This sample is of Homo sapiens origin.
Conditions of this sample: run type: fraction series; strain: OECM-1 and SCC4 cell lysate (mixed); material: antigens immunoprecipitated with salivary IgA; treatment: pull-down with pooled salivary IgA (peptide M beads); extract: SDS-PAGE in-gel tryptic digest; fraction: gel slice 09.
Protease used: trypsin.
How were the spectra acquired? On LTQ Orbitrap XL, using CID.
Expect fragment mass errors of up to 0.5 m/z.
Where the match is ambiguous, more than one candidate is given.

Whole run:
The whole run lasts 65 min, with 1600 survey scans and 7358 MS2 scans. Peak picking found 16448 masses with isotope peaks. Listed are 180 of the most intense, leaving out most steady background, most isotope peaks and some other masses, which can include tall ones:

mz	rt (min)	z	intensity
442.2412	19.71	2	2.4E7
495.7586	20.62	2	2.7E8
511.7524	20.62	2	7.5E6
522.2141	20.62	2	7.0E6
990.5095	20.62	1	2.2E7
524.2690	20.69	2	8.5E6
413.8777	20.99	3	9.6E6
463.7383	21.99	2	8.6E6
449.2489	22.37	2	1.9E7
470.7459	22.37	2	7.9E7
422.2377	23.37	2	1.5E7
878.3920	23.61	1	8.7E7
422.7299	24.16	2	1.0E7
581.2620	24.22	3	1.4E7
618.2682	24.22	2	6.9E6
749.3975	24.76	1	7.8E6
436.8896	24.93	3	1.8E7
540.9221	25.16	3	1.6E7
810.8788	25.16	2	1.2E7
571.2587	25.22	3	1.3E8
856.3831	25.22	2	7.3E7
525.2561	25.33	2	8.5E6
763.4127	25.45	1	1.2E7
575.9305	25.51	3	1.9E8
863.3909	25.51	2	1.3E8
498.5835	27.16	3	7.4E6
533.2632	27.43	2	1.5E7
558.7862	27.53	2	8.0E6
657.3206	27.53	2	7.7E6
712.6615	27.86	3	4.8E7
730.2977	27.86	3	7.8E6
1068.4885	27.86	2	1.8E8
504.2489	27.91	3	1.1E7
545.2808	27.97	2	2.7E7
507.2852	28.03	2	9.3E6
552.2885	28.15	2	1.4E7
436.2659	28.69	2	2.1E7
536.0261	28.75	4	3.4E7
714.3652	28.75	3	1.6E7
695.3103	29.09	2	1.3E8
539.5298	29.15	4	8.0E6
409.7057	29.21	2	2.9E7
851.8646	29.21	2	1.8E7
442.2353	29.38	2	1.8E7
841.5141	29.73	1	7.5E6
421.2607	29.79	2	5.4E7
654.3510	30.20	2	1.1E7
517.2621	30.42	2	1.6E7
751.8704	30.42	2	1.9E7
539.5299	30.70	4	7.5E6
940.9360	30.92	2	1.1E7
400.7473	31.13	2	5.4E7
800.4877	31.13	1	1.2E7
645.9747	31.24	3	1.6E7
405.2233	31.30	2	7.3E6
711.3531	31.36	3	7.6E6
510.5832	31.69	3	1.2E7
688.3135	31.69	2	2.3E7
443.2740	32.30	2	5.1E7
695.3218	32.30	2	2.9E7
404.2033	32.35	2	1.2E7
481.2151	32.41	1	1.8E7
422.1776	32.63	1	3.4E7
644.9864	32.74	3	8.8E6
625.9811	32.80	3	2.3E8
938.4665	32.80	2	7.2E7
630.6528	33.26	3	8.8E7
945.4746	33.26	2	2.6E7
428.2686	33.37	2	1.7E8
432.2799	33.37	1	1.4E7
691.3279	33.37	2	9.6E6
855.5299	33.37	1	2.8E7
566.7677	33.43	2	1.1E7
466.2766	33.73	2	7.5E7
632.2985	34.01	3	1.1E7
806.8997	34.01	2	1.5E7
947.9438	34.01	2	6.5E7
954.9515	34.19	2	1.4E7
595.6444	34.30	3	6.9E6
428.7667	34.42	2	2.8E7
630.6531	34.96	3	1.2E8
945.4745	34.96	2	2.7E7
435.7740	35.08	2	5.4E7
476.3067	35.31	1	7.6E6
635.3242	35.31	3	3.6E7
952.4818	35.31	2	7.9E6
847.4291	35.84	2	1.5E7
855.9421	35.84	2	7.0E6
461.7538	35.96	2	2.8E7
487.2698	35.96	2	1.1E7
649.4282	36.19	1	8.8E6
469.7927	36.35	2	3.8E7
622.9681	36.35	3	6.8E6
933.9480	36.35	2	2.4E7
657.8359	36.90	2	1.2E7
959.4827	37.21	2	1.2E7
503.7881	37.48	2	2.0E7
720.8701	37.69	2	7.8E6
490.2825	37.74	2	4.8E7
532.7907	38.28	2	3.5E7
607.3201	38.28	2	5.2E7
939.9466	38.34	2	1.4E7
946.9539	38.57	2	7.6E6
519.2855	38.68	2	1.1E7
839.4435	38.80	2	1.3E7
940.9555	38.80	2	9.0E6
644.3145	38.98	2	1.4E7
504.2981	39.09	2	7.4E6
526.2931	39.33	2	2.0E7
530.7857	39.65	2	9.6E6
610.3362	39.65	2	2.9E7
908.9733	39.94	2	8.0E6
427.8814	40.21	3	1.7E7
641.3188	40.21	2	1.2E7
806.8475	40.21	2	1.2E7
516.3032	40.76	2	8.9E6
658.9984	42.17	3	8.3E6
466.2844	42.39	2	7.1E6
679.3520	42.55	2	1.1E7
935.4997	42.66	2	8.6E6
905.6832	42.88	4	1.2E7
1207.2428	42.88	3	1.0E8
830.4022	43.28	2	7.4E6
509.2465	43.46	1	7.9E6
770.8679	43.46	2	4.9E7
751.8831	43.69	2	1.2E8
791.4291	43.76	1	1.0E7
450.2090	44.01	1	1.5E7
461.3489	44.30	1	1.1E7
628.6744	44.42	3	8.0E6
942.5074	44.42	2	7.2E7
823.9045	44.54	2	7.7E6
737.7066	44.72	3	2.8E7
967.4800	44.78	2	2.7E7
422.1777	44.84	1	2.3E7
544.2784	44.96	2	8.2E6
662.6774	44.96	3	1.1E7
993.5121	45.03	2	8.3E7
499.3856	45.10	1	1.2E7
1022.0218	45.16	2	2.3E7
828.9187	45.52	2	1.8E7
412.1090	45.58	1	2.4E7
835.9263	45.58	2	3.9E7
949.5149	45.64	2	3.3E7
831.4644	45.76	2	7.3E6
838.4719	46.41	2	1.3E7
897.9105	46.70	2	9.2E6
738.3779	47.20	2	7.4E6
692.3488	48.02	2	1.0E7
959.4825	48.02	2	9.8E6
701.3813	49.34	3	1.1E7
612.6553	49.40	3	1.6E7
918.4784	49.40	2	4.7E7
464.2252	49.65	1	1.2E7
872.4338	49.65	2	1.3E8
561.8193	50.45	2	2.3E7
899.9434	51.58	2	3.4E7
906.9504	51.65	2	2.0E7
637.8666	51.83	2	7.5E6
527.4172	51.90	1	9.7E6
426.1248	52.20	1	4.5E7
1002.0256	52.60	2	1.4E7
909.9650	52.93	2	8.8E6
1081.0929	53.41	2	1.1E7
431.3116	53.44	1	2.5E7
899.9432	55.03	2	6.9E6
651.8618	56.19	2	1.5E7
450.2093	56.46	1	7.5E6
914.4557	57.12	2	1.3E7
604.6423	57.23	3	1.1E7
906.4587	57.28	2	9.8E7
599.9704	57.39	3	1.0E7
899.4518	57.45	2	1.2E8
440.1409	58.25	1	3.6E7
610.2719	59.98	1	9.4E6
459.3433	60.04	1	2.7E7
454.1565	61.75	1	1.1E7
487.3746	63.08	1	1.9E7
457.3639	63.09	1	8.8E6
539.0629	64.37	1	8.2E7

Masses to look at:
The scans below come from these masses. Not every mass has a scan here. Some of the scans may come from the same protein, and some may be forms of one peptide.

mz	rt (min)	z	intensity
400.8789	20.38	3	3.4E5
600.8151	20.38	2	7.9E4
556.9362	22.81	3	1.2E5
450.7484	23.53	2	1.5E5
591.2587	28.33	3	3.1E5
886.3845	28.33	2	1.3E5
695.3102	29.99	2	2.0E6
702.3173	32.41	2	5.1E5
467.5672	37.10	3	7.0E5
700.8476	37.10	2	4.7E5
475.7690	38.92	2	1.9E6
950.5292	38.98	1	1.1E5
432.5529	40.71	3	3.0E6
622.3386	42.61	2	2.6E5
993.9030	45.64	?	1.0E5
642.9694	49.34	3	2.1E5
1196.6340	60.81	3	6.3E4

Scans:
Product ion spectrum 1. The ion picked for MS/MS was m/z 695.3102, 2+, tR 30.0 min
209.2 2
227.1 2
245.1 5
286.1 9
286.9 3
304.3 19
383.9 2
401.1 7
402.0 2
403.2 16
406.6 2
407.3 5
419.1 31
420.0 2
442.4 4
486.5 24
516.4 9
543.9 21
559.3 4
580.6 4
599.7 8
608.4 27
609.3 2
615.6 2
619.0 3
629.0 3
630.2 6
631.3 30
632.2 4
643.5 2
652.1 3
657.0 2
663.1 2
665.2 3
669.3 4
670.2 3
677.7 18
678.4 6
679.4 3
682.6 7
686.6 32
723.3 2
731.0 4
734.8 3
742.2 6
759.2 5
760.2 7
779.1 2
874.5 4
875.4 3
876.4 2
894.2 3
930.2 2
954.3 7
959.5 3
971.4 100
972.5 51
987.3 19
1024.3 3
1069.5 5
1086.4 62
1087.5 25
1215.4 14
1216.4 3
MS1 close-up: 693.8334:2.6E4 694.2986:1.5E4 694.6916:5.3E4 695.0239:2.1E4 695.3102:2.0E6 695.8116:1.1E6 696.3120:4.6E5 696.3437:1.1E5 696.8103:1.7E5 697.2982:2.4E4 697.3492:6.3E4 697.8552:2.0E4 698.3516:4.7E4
Marked peaks: [(403.2, "y3 +VER"), (516.4, "y4 +I"), (631.3, "y5 +D"), (760.2, "y6 +E"), (874.5, "y7 +N"), (971.4, "y8 +P"), (486.5, "y8²⁺"), (543.9, "y9²⁺ +D"), (608.4, "y10²⁺ +E"), (419.1, "b4"), (630.2, "b6 +PN"), (759.2, "b7 +E"), (987.3, "b9 +DI"), (401.1, "b4-H2O"), (742.2, "b7-NH3"), (286.1, "b3-H2O or y2-H2O"), (304.3, "y2 or b3"), (1086.4, "y9 or b10"), (1215.4, "b11 or y10"), (686.6, "p-H2O²⁺"), (402.0, "b4-H2O+i"), (420.0, "b4+i"), (632.2, "y5+i"), (972.5, "y8+i")]
Interpretation: SSEDPNEDIVER, probability 0.99
From: Immunoglobulin J chain (JCHAIN, P01591)

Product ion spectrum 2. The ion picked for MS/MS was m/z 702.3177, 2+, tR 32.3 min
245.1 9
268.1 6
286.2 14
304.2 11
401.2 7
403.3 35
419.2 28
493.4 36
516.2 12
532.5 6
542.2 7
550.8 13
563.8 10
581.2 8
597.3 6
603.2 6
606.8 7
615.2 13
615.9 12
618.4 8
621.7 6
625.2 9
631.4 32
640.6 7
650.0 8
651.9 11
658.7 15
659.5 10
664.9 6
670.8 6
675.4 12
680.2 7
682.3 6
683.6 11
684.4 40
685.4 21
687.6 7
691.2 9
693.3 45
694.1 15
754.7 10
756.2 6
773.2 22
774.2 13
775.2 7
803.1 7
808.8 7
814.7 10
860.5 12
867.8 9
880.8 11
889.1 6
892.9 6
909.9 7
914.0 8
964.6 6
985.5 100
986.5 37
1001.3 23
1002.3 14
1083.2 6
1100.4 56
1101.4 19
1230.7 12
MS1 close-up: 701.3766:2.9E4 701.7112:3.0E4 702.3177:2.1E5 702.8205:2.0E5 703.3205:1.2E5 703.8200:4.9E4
Against scan 1, this peptide measures about 14.01 Da heavier. Shared peaks include scan 1's b4, y3 and y5. Moved by the same mass, divided by the ion's charge: that scan's b7 to 773.2, b9 to 1001.3, y8 to 985.5, y8²⁺ to 493.4, y9²⁺ to 550.8.
Marked peaks: [(403.3, "y3 +VER"), (631.4, "y5 +DI"), (985.5, "y8 +PNE[Methyl]"), (493.4, "y8²⁺"), (550.8, "y9²⁺ +D"), (615.2, "y10²⁺ +E"), (658.7, "y11²⁺ +S"), (419.2, "b4"), (773.2, "b7 +PNE[Methyl]"), (1001.3, "b9 +DI"), (401.2, "b4-H2O"), (286.2, "b3-H2O or y2-H2O"), (304.2, "y2 or b3"), (516.2, "y4 or b5"), (1100.4, "y9 or b10"), (693.3, "p-H2O²⁺"), (986.5, "y8+i"), (1002.3, "b9+i")]
Interpretation: SSEDPNE[Methyl]DIVER, probability 0.90
From: Immunoglobulin J chain (JCHAIN, P01591)

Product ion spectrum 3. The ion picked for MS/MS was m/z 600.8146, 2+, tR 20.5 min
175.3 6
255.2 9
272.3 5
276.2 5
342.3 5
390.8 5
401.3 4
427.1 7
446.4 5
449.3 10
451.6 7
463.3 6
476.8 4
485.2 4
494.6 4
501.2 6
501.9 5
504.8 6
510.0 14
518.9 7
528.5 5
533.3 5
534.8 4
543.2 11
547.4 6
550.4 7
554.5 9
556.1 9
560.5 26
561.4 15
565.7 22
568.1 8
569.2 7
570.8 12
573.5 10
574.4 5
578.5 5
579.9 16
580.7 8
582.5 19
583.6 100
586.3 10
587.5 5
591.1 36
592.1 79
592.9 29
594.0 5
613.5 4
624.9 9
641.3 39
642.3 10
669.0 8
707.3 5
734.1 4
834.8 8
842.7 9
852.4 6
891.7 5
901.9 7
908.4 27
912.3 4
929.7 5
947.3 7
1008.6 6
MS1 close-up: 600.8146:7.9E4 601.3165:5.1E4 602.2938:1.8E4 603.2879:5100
Marked peaks: [(175.3, "y1 +R"), (272.3, "y2 +P"), (641.3, "y6"), (560.5, "b4"), (842.7, "b7 +PGQ"), (929.7, "b8 +S"), (255.2, "y2-NH3"), (342.3, "y3-NH3"), (1008.6, "b9-H2O"), (592.1, "p-H2O²⁺"), (642.3, "y6+i")]
Interpretation: FQQRPGQSPR, probability 0.98
From: Immunoglobulin kappa variable 2D-30 (IGKV2D-30, A0A075B6S6) (or a close relative)

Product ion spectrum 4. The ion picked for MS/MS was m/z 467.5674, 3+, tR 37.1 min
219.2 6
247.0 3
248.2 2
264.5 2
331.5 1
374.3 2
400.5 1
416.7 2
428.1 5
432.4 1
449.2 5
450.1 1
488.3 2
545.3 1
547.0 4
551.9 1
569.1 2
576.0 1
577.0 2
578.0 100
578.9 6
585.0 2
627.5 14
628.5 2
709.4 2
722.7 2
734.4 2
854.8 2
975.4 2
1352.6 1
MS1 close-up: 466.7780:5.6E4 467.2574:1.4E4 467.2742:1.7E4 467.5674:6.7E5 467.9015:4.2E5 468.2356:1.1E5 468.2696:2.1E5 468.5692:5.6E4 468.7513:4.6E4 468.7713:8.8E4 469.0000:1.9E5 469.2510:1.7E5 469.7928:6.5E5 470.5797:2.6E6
Marked peaks: [(428.1, "y7²⁺"), (578.0, "y9²⁺ +YH"), (627.5, "y10²⁺ +V"), (247.0, "b2 +FV"), (547.0, "b4 +YH"), (975.4, "b8"), (219.2, "a2")]
Interpretation: FVYHLSDLC[Trioxidation]KK, probability 0.85; another sequence or form, probability 0.15
From: Immunoglobulin J chain (JCHAIN, P01591)

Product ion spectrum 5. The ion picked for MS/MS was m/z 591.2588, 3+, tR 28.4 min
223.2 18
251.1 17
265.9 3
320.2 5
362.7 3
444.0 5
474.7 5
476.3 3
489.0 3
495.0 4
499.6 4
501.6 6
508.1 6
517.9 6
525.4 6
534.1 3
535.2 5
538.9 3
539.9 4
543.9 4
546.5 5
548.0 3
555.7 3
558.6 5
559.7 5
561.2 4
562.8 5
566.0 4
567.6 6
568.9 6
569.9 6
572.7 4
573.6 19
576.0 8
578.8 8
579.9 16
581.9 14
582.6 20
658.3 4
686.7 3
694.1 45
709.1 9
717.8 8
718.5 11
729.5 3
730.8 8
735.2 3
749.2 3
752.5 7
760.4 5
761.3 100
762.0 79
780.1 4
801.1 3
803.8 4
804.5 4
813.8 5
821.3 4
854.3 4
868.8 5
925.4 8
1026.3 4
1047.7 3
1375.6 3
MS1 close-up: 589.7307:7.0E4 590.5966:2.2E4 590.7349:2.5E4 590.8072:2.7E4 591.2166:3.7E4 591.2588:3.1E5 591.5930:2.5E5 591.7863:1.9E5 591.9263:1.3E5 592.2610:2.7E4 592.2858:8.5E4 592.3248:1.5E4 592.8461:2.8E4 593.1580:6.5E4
Marked peaks: [(476.3, "y4"), (717.8, "y12²⁺"), (761.3, "y13²⁺ +S"), (251.1, "b2 +SY"), (709.1, "y12-H2O²⁺"), (223.2, "a2")]
Interpretation: SYSC[Propionamide]QVM[Oxidation]HEGSTVEK, probability 0.60; another sequence or form, probability 0.40
From: Immunoglobulin lambda-like polypeptide 1 (IGLL1, P15814), if the peptide is right

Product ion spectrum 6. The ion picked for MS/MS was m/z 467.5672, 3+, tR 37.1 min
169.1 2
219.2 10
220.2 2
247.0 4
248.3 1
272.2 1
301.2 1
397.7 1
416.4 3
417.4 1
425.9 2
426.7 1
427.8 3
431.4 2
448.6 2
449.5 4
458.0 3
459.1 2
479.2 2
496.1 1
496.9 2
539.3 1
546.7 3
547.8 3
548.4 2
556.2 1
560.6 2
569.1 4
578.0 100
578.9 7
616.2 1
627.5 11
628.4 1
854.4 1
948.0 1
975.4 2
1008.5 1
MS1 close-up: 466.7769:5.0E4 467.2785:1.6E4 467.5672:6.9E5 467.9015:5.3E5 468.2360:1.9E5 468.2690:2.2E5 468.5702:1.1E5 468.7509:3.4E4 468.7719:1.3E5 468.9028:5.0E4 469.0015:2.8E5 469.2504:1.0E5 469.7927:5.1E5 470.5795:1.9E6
The same precursor as scan 4 and at about the same time. Shared peaks include scan 4's b2, y7²⁺, y9²⁺ and y10²⁺.
Marked peaks: [(427.8, "y7²⁺"), (578.0, "y9²⁺ +YH"), (627.5, "y10²⁺ +V"), (247.0, "b2 +FV"), (219.2, "a2 or y5³⁺")]
Interpretation: FVYHLSDLC[Trioxidation]KK, probability 0.85; another sequence or form, probability 0.15
From: Immunoglobulin J chain (JCHAIN, P01591)

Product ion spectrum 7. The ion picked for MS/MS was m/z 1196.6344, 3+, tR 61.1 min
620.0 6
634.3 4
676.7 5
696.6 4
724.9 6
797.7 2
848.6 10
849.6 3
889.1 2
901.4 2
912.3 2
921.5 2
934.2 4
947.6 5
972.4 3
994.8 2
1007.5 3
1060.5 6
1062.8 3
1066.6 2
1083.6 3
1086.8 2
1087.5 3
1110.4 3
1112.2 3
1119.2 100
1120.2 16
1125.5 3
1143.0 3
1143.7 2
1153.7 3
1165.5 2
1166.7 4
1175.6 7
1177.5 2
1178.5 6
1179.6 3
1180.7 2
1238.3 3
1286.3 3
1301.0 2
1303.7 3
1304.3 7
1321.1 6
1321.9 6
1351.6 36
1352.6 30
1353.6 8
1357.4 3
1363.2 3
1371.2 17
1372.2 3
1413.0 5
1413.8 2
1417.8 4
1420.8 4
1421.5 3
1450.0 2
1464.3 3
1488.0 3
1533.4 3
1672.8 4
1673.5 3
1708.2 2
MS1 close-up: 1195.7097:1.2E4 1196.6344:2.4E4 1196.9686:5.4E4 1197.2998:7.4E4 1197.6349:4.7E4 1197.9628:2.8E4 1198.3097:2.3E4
Marked peaks: [(634.3, "y5"), (848.6, "y7 +TL"), (947.6, "y8 +V"), (1060.5, "y9 +L"), (1303.7, "y11 +NE"), (1488.0, "y13 +AL"), (1119.2, "y20²⁺"), (1175.6, "y21²⁺ +L"), (1125.5, "b10"), (1351.6, "b12 +LL"), (994.8, "b18²⁺"), (1086.8, "b20²⁺ +LA"), (1371.2, "b25²⁺"), (1421.5, "b26²⁺ +T"), (849.6, "y7+i"), (1352.6, "b12+i")]
Interpretation: SGNTFRPEVHLLPPPSEELALNELVTLTC[Carbamidomethyl]LAR[Methyl], probability 0.35; another sequence or form, probability 0.65
From: Immunoglobulin alpha-2 heavy chain (P0DOX2) (or a close relative), if the peptide is right

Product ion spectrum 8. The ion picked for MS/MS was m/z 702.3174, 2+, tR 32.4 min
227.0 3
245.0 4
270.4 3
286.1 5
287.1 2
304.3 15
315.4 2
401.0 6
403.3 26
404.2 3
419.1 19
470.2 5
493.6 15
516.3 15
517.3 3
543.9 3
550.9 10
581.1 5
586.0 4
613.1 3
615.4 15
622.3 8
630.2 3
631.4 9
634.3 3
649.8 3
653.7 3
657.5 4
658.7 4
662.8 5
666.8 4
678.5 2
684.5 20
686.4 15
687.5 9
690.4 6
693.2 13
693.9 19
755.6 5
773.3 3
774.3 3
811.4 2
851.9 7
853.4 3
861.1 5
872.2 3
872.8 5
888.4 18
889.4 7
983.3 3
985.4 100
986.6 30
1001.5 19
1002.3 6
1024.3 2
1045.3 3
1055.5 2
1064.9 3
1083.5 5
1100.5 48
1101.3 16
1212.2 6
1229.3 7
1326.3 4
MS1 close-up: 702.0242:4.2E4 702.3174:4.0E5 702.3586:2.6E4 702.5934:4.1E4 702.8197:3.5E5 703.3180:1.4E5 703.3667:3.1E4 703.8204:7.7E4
The same precursor as scan 2 and at about the same time. The peaks in common include scan 2's b7, b9, y3, y5, y8, y8²⁺, y9²⁺ and y10²⁺.
Marked peaks: [(403.3, "y3 +VER"), (631.4, "y5 +DI"), (774.3, "y6 +E[Methyl]"), (985.4, "y8 +PN"), (493.6, "y8²⁺"), (1100.5, "y9 +D"), (550.9, "y9²⁺"), (615.4, "y10²⁺ +E"), (419.1, "b4"), (630.2, "b6 +PN"), (773.3, "b7 +E[Methyl]"), (1001.5, "b9 +DI"), (401.0, "b4-H2O"), (613.1, "b6-NH3"), (983.3, "b9-H2O"), (304.3, "y2 or b3"), (516.3, "y4 or b5"), (888.4, "y7 or b8"), (693.2, "p-H2O²⁺"), (404.2, "y3+i"), (986.6, "y8+i"), (1002.3, "b9+i"), (1101.3, "y9+i")]
Interpretation: SSEDPNE[Methyl]DIVER, probability 0.90
From: Immunoglobulin J chain (JCHAIN, P01591)

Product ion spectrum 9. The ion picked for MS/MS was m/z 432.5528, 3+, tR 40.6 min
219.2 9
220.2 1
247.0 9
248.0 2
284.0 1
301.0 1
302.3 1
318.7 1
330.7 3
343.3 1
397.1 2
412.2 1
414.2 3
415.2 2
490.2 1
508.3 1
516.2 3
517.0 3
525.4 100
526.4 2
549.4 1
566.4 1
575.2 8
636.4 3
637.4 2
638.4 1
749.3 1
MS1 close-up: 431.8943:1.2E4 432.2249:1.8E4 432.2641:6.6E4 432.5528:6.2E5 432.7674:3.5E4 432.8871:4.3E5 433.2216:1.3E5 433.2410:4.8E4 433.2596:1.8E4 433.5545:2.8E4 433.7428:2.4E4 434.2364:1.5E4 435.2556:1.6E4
Marked peaks: none
Interpretation: no peptide assigned

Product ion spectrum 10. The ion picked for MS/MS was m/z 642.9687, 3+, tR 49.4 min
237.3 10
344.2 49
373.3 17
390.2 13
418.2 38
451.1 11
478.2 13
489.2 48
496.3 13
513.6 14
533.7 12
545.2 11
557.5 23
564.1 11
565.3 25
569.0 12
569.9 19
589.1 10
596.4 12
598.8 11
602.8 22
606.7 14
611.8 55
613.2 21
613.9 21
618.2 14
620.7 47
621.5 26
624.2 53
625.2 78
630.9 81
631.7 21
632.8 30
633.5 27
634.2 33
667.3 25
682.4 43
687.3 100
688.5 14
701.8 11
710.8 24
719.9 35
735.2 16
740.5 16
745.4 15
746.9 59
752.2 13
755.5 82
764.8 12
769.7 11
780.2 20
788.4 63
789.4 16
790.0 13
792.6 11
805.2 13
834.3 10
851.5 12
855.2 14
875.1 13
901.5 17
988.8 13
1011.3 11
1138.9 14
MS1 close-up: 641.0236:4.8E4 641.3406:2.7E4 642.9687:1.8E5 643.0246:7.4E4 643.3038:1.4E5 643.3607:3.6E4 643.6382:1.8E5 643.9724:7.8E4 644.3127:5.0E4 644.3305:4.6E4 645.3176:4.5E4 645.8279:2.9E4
Marked peaks: none
Interpretation: no confident match

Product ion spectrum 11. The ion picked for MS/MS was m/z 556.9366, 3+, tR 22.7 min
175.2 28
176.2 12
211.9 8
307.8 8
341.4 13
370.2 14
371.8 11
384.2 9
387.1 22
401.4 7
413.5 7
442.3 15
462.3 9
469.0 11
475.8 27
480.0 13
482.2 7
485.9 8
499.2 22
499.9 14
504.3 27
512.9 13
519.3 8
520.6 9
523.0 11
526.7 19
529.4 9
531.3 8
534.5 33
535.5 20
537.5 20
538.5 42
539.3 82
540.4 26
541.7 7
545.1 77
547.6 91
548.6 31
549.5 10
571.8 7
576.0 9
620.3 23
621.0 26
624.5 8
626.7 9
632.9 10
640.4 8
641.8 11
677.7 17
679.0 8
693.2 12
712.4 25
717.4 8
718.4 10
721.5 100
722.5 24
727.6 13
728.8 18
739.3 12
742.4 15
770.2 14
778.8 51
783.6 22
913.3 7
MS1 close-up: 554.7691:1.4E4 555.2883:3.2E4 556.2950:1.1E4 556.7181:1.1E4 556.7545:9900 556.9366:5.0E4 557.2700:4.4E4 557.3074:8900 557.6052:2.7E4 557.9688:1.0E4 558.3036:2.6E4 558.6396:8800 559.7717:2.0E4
Marked peaks: none
Interpretation: unidentified

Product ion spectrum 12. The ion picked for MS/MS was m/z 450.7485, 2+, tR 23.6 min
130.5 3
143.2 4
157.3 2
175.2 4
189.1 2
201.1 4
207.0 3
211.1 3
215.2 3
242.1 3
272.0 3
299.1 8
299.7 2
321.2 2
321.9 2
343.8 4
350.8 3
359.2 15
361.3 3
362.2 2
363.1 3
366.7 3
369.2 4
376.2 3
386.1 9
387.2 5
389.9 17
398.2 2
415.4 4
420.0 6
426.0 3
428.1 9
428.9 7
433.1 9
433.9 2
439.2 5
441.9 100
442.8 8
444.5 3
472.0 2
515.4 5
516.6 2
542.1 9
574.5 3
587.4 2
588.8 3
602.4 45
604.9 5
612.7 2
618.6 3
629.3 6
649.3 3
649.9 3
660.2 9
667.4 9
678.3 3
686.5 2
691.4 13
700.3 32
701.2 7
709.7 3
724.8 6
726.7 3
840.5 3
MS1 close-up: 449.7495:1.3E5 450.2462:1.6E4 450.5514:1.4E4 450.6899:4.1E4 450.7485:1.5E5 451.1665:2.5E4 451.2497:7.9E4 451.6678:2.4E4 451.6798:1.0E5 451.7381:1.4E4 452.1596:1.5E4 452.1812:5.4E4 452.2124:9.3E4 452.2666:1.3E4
Marked peaks: [(175.2, "y1 +R"), (387.2, "y3 +LV"), (629.3, "y5 +NQ"), (700.3, "y6 +A"), (201.1, "b2 +EA"), (386.1, "b4 +AN"), (441.9, "p-H2O²⁺"), (701.2, "y6+i")]
Interpretation: EAANQLVR, probability 0.90
From: Protein NYNRIN (NYNRIN, Q9P2P1)

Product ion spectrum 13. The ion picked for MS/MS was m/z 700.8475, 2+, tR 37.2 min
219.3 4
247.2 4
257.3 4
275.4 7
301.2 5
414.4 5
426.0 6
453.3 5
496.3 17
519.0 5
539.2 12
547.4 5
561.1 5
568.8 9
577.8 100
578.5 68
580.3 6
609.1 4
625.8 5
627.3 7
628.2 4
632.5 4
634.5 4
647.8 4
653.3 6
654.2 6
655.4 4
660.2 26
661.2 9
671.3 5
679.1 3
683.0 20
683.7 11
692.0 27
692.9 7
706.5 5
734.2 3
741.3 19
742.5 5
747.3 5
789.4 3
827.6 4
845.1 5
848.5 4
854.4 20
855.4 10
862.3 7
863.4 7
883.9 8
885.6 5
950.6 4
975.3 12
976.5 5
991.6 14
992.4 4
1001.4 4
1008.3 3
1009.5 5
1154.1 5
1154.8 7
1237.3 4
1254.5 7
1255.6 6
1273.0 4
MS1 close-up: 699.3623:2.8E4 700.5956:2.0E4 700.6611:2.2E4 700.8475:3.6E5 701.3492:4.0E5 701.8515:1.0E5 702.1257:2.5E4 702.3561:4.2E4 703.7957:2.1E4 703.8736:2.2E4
Same neutral mass as scan 4, in a different charge state and at about the same time. Shared peaks include that scan's b2, b8 and y9²⁺.
Marked peaks: [(426.0, "y3 +C[Trioxidation]KK"), (539.2, "y4 +L"), (654.2, "y5 +D"), (741.3, "y6 +S"), (854.4, "y7 +L"), (991.6, "y8 +H"), (496.3, "y8²⁺"), (577.8, "y9²⁺ +Y"), (247.2, "b2 +FV"), (660.2, "b5 +YHL"), (747.3, "b6 +S"), (862.3, "b7 +D"), (975.3, "b8 +L"), (1254.5, "b10 +C[Trioxidation]K"), (568.8, "y9-H2O²⁺"), (692.0, "p-H2O²⁺"), (661.2, "b5+i"), (742.5, "y6+i"), (855.4, "y7+i"), (976.5, "b8+i"), (992.4, "y8+i"), (1255.6, "b10+i")]
Interpretation: FVYHLSDLC[Trioxidation]KK, probability 0.90
From: Immunoglobulin J chain (JCHAIN, P01591)

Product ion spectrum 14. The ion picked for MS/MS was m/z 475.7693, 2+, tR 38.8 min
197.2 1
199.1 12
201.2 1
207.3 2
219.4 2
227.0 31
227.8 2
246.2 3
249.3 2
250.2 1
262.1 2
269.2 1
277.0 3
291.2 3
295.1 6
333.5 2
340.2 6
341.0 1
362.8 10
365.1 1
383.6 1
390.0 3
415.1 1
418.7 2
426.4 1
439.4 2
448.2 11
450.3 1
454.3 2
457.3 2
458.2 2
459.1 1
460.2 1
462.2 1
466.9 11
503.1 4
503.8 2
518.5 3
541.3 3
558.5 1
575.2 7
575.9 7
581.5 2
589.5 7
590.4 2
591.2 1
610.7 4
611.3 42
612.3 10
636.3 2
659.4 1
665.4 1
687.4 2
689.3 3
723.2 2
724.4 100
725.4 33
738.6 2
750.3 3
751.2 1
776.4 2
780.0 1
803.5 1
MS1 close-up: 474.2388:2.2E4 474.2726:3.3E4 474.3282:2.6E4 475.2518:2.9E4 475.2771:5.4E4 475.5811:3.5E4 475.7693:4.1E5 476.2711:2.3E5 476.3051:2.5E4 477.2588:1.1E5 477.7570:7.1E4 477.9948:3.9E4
Marked peaks: [(246.2, "y2 +AR"), (448.2, "y4 +DS"), (724.4, "y6 +YL"), (362.8, "y6²⁺"), (227.0, "b2 +IL"), (199.1, "a2"), (466.9, "p-H2O²⁺"), (725.4, "y6+i")]
Interpretation: ILYLDSAR, probability 0.90; ILLYDSAR, probability 0.05
These differ by one swap of neighbours.
From: Isoform 2 of Extended synaptotagmin-2 (ESYT2, A0FGR8-2) (or a close relative)

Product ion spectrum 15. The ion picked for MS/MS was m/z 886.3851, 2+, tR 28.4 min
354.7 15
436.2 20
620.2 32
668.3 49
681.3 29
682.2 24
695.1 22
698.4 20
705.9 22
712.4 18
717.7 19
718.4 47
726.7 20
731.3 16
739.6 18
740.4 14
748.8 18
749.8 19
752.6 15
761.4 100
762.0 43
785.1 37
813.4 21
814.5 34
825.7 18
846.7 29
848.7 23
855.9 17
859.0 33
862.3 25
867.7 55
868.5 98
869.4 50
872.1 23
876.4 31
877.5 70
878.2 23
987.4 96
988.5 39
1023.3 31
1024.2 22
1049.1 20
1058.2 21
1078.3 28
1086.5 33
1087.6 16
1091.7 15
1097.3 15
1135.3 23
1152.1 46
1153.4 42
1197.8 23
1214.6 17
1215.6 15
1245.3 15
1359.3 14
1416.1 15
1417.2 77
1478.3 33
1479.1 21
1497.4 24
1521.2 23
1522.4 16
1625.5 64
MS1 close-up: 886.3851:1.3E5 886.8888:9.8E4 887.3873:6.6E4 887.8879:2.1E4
Marked peaks: [(620.2, "y6"), (717.7, "y12²⁺"), (761.4, "y13²⁺ +S"), (1023.3, "b8"), (1152.1, "b9 +E"), (748.8, "b13²⁺"), (1625.5, "b14 +E"), (813.4, "b14²⁺"), (731.3, "y7-H2O"), (1135.3, "b9-NH3"), (877.5, "p-H2O²⁺"), (1024.2, "b8+i")]
Interpretation: SYSC[Propionamide]QVM[Oxidation]HEGSTVEK, probability 0.55; another sequence or form, probability 0.45
From: Immunoglobulin lambda-like polypeptide 1 (IGLL1, P15814), if the peptide is right

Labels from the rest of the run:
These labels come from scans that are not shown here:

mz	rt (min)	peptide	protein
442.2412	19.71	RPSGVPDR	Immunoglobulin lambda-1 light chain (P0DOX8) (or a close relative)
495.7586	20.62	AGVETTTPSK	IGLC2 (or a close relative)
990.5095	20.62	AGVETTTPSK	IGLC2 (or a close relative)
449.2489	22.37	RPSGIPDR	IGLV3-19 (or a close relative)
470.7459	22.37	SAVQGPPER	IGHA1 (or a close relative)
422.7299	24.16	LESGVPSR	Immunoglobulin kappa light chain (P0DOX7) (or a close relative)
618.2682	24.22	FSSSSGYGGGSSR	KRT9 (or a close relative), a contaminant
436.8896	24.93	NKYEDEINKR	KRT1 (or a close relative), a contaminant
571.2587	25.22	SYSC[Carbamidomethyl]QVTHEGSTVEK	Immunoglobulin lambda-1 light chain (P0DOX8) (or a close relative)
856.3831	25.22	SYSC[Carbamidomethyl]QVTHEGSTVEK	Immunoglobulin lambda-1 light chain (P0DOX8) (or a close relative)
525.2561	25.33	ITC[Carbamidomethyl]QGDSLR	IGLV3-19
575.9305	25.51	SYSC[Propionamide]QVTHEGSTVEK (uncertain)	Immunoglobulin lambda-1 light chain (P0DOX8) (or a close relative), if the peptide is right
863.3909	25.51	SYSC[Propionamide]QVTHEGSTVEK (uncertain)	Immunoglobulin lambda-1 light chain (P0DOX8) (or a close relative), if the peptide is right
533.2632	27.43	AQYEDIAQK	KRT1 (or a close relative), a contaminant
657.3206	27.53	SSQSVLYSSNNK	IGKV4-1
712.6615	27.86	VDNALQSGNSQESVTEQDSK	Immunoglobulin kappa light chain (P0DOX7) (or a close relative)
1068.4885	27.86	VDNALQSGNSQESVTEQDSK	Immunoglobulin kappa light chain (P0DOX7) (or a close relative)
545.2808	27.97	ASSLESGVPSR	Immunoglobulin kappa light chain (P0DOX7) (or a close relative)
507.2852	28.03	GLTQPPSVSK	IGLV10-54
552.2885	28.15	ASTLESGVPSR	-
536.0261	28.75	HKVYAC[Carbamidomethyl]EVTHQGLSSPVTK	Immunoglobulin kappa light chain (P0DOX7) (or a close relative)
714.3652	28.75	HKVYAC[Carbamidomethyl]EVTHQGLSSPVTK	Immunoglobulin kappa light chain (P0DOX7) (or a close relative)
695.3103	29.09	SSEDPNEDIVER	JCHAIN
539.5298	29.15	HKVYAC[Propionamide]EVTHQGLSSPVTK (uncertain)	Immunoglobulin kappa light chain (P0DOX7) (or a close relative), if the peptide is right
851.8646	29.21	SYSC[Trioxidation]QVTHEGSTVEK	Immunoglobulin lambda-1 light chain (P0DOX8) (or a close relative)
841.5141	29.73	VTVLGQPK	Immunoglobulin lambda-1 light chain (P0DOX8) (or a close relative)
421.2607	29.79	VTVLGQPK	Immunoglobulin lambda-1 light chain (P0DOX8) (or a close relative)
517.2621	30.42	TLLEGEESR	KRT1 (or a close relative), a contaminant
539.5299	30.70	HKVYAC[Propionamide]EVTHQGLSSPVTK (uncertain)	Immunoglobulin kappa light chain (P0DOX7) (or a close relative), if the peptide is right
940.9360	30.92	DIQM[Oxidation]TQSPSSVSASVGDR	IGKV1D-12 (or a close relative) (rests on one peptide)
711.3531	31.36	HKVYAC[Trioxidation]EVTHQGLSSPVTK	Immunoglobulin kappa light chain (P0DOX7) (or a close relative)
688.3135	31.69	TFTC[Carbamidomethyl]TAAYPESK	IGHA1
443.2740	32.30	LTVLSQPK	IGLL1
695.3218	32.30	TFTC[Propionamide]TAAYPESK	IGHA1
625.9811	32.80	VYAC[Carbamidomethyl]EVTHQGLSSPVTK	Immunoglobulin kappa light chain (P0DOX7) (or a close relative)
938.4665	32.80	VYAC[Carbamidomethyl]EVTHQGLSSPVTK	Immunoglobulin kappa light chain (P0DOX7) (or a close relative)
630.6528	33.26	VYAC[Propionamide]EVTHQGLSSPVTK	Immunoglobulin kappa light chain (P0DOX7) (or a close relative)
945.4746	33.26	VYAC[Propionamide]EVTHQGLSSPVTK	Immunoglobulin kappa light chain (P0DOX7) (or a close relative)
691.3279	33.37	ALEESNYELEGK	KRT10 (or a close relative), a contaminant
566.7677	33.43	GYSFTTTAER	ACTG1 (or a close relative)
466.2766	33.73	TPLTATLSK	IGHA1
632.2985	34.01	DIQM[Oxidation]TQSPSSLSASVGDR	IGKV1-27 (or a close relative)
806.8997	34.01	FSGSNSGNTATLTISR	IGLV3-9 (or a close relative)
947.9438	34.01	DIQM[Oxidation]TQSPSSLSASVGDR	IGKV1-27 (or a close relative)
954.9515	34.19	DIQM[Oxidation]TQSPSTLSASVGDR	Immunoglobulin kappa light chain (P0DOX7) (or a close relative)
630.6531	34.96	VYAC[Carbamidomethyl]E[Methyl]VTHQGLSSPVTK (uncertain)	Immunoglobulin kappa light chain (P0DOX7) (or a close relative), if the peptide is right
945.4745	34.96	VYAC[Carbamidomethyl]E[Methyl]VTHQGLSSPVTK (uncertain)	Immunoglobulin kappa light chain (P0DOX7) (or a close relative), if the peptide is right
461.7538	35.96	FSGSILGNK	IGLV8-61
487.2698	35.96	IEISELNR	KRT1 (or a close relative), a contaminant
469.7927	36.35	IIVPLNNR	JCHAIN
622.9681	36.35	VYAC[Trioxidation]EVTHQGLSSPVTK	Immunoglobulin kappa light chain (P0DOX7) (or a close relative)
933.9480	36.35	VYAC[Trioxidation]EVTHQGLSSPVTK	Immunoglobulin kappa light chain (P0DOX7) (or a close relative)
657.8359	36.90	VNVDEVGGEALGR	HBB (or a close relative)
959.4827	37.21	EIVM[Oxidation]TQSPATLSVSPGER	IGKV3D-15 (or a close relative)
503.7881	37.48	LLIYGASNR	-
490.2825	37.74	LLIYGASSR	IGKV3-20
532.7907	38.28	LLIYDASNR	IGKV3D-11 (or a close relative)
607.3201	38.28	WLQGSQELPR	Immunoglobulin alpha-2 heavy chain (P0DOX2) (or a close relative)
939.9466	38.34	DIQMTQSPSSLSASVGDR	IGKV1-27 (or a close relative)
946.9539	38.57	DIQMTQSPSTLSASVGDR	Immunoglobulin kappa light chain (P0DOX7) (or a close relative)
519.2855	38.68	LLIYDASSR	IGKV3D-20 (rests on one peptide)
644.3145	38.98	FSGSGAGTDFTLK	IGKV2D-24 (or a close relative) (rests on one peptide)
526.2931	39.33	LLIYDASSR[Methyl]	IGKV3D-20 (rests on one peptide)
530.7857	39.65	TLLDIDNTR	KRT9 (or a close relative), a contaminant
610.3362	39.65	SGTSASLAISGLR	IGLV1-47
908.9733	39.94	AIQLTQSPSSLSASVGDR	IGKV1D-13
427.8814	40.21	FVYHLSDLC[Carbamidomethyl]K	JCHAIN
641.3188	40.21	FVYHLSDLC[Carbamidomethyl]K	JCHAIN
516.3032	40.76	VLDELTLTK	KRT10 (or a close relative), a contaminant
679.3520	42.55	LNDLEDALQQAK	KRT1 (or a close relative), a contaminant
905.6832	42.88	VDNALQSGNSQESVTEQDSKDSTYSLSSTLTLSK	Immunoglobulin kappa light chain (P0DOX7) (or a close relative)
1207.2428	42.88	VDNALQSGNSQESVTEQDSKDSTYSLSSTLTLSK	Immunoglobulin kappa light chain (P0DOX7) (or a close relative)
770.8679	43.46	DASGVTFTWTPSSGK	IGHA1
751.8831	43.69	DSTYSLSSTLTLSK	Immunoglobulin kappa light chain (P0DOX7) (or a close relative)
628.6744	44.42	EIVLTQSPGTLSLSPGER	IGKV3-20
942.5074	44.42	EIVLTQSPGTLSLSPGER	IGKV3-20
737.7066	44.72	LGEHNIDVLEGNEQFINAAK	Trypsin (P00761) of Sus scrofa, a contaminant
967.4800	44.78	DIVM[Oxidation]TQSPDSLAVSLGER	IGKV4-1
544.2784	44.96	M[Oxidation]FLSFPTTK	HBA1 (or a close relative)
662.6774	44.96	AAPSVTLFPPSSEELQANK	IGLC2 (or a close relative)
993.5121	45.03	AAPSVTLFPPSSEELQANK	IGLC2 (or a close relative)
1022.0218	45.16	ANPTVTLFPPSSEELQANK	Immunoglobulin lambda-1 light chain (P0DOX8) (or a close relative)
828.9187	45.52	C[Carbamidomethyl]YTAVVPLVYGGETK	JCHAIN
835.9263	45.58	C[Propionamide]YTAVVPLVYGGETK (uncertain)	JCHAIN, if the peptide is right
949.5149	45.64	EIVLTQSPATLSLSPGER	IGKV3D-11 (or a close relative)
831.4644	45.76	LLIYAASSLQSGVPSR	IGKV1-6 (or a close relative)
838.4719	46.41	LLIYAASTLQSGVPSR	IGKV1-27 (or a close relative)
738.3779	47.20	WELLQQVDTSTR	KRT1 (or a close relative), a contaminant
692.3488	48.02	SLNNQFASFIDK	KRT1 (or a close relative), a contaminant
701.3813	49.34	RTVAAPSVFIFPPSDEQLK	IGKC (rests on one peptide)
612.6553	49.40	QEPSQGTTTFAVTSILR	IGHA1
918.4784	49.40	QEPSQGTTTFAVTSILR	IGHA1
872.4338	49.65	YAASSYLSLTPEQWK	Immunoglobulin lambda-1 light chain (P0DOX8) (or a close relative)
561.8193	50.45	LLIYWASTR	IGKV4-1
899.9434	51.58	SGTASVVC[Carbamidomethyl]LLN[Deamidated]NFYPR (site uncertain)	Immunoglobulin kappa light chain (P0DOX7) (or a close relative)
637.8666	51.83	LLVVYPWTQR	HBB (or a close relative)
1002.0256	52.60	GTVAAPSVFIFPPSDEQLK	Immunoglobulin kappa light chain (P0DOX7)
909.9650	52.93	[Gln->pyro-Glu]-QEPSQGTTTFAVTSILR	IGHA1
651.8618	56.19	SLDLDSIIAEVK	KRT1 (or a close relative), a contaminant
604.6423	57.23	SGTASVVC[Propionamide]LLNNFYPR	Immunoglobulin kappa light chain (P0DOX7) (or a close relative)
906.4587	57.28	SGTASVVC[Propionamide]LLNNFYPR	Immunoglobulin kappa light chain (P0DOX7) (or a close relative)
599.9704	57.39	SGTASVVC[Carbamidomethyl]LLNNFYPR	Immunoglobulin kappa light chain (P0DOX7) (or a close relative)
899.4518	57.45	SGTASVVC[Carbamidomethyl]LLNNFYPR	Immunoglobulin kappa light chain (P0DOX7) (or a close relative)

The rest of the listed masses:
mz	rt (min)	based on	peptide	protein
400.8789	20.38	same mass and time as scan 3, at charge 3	FQQRPGQSPR	IGKV2D-30 (or a close relative)
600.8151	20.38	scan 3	FQQRPGQSPR	IGKV2D-30 (or a close relative)
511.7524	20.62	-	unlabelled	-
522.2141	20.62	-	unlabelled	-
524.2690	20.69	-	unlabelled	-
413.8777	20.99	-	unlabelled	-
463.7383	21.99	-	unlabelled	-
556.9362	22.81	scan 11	unlabelled	-
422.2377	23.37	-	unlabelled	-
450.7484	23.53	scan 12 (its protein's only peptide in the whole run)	EAANQLVR	NYNRIN (rests on one peptide)
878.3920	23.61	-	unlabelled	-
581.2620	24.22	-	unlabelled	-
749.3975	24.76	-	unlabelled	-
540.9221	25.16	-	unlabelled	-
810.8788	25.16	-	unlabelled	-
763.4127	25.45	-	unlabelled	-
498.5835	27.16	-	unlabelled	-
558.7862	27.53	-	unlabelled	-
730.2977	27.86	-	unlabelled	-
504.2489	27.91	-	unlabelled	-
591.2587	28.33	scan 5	SYSC[Propionamide]QVM[Oxidation]HEGSTVEK (uncertain)	IGLL1, if the peptide is right
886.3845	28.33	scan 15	SYSC[Propionamide]QVM[Oxidation]HEGSTVEK (uncertain)	IGLL1, if the peptide is right
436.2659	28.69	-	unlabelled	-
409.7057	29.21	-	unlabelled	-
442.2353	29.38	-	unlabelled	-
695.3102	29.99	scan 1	SSEDPNEDIVER	JCHAIN
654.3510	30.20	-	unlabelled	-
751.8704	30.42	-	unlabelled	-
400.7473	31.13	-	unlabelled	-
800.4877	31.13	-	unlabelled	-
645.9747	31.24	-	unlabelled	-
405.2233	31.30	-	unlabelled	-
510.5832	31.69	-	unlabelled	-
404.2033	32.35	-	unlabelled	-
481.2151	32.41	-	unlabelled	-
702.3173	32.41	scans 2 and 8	SSEDPNE[Methyl]DIVER	JCHAIN
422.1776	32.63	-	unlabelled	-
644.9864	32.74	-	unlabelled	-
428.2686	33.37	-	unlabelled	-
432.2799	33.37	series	likely an ethoxylated polymer, one of a series with steps of C2H4O	-
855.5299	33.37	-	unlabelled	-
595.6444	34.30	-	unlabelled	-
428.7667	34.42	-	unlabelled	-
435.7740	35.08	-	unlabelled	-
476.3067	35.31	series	likely an ethoxylated polymer, one of a series with steps of C2H4O	-
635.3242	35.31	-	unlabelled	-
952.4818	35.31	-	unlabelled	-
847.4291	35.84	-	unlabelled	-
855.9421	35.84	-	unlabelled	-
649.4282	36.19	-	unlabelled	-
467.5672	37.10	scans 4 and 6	FVYHLSDLC[Trioxidation]KK	JCHAIN
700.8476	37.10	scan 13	FVYHLSDLC[Trioxidation]KK	JCHAIN
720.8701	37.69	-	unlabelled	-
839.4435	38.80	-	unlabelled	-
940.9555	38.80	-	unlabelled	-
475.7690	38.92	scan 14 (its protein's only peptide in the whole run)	ILYLDSAR	ESYT2 (or a close relative) (rests on one peptide)
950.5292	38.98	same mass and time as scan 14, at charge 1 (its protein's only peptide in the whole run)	ILYLDSAR	ESYT2 (or a close relative) (rests on one peptide)
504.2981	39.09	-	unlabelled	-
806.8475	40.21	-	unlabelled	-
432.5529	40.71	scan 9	unlabelled	-
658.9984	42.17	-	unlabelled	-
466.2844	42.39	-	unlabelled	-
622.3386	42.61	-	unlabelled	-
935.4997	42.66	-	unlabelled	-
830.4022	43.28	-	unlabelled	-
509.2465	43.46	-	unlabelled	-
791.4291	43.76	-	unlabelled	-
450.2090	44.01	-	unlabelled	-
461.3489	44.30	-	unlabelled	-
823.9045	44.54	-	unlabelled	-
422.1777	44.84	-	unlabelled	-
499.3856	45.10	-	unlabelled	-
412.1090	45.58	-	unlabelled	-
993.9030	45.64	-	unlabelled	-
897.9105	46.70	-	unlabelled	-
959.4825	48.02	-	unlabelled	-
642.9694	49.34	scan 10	unlabelled	-
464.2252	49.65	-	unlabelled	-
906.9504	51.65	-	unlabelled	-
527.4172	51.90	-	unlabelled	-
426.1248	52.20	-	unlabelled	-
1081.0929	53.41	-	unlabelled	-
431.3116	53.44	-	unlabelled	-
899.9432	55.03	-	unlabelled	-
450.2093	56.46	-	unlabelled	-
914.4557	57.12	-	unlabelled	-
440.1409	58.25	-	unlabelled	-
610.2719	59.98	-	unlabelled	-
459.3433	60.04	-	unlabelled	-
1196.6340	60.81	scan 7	SGNTFRPEVHLLPPPSEELALNELVTLTC[Carbamidomethyl]LAR[Methyl] (only a guess)	Immunoglobulin alpha-2 heavy chain (P0DOX2) (or a close relative), if the peptide is right
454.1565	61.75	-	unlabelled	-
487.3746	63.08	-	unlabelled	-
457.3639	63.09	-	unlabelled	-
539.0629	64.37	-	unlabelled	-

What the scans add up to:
- Scans 1, 2, 4, 6, 8 and 13: 2 peptides of Immunoglobulin J chain (JCHAIN, P01591). These scans cover residues 47-58 and 83-93 of its 159 residues.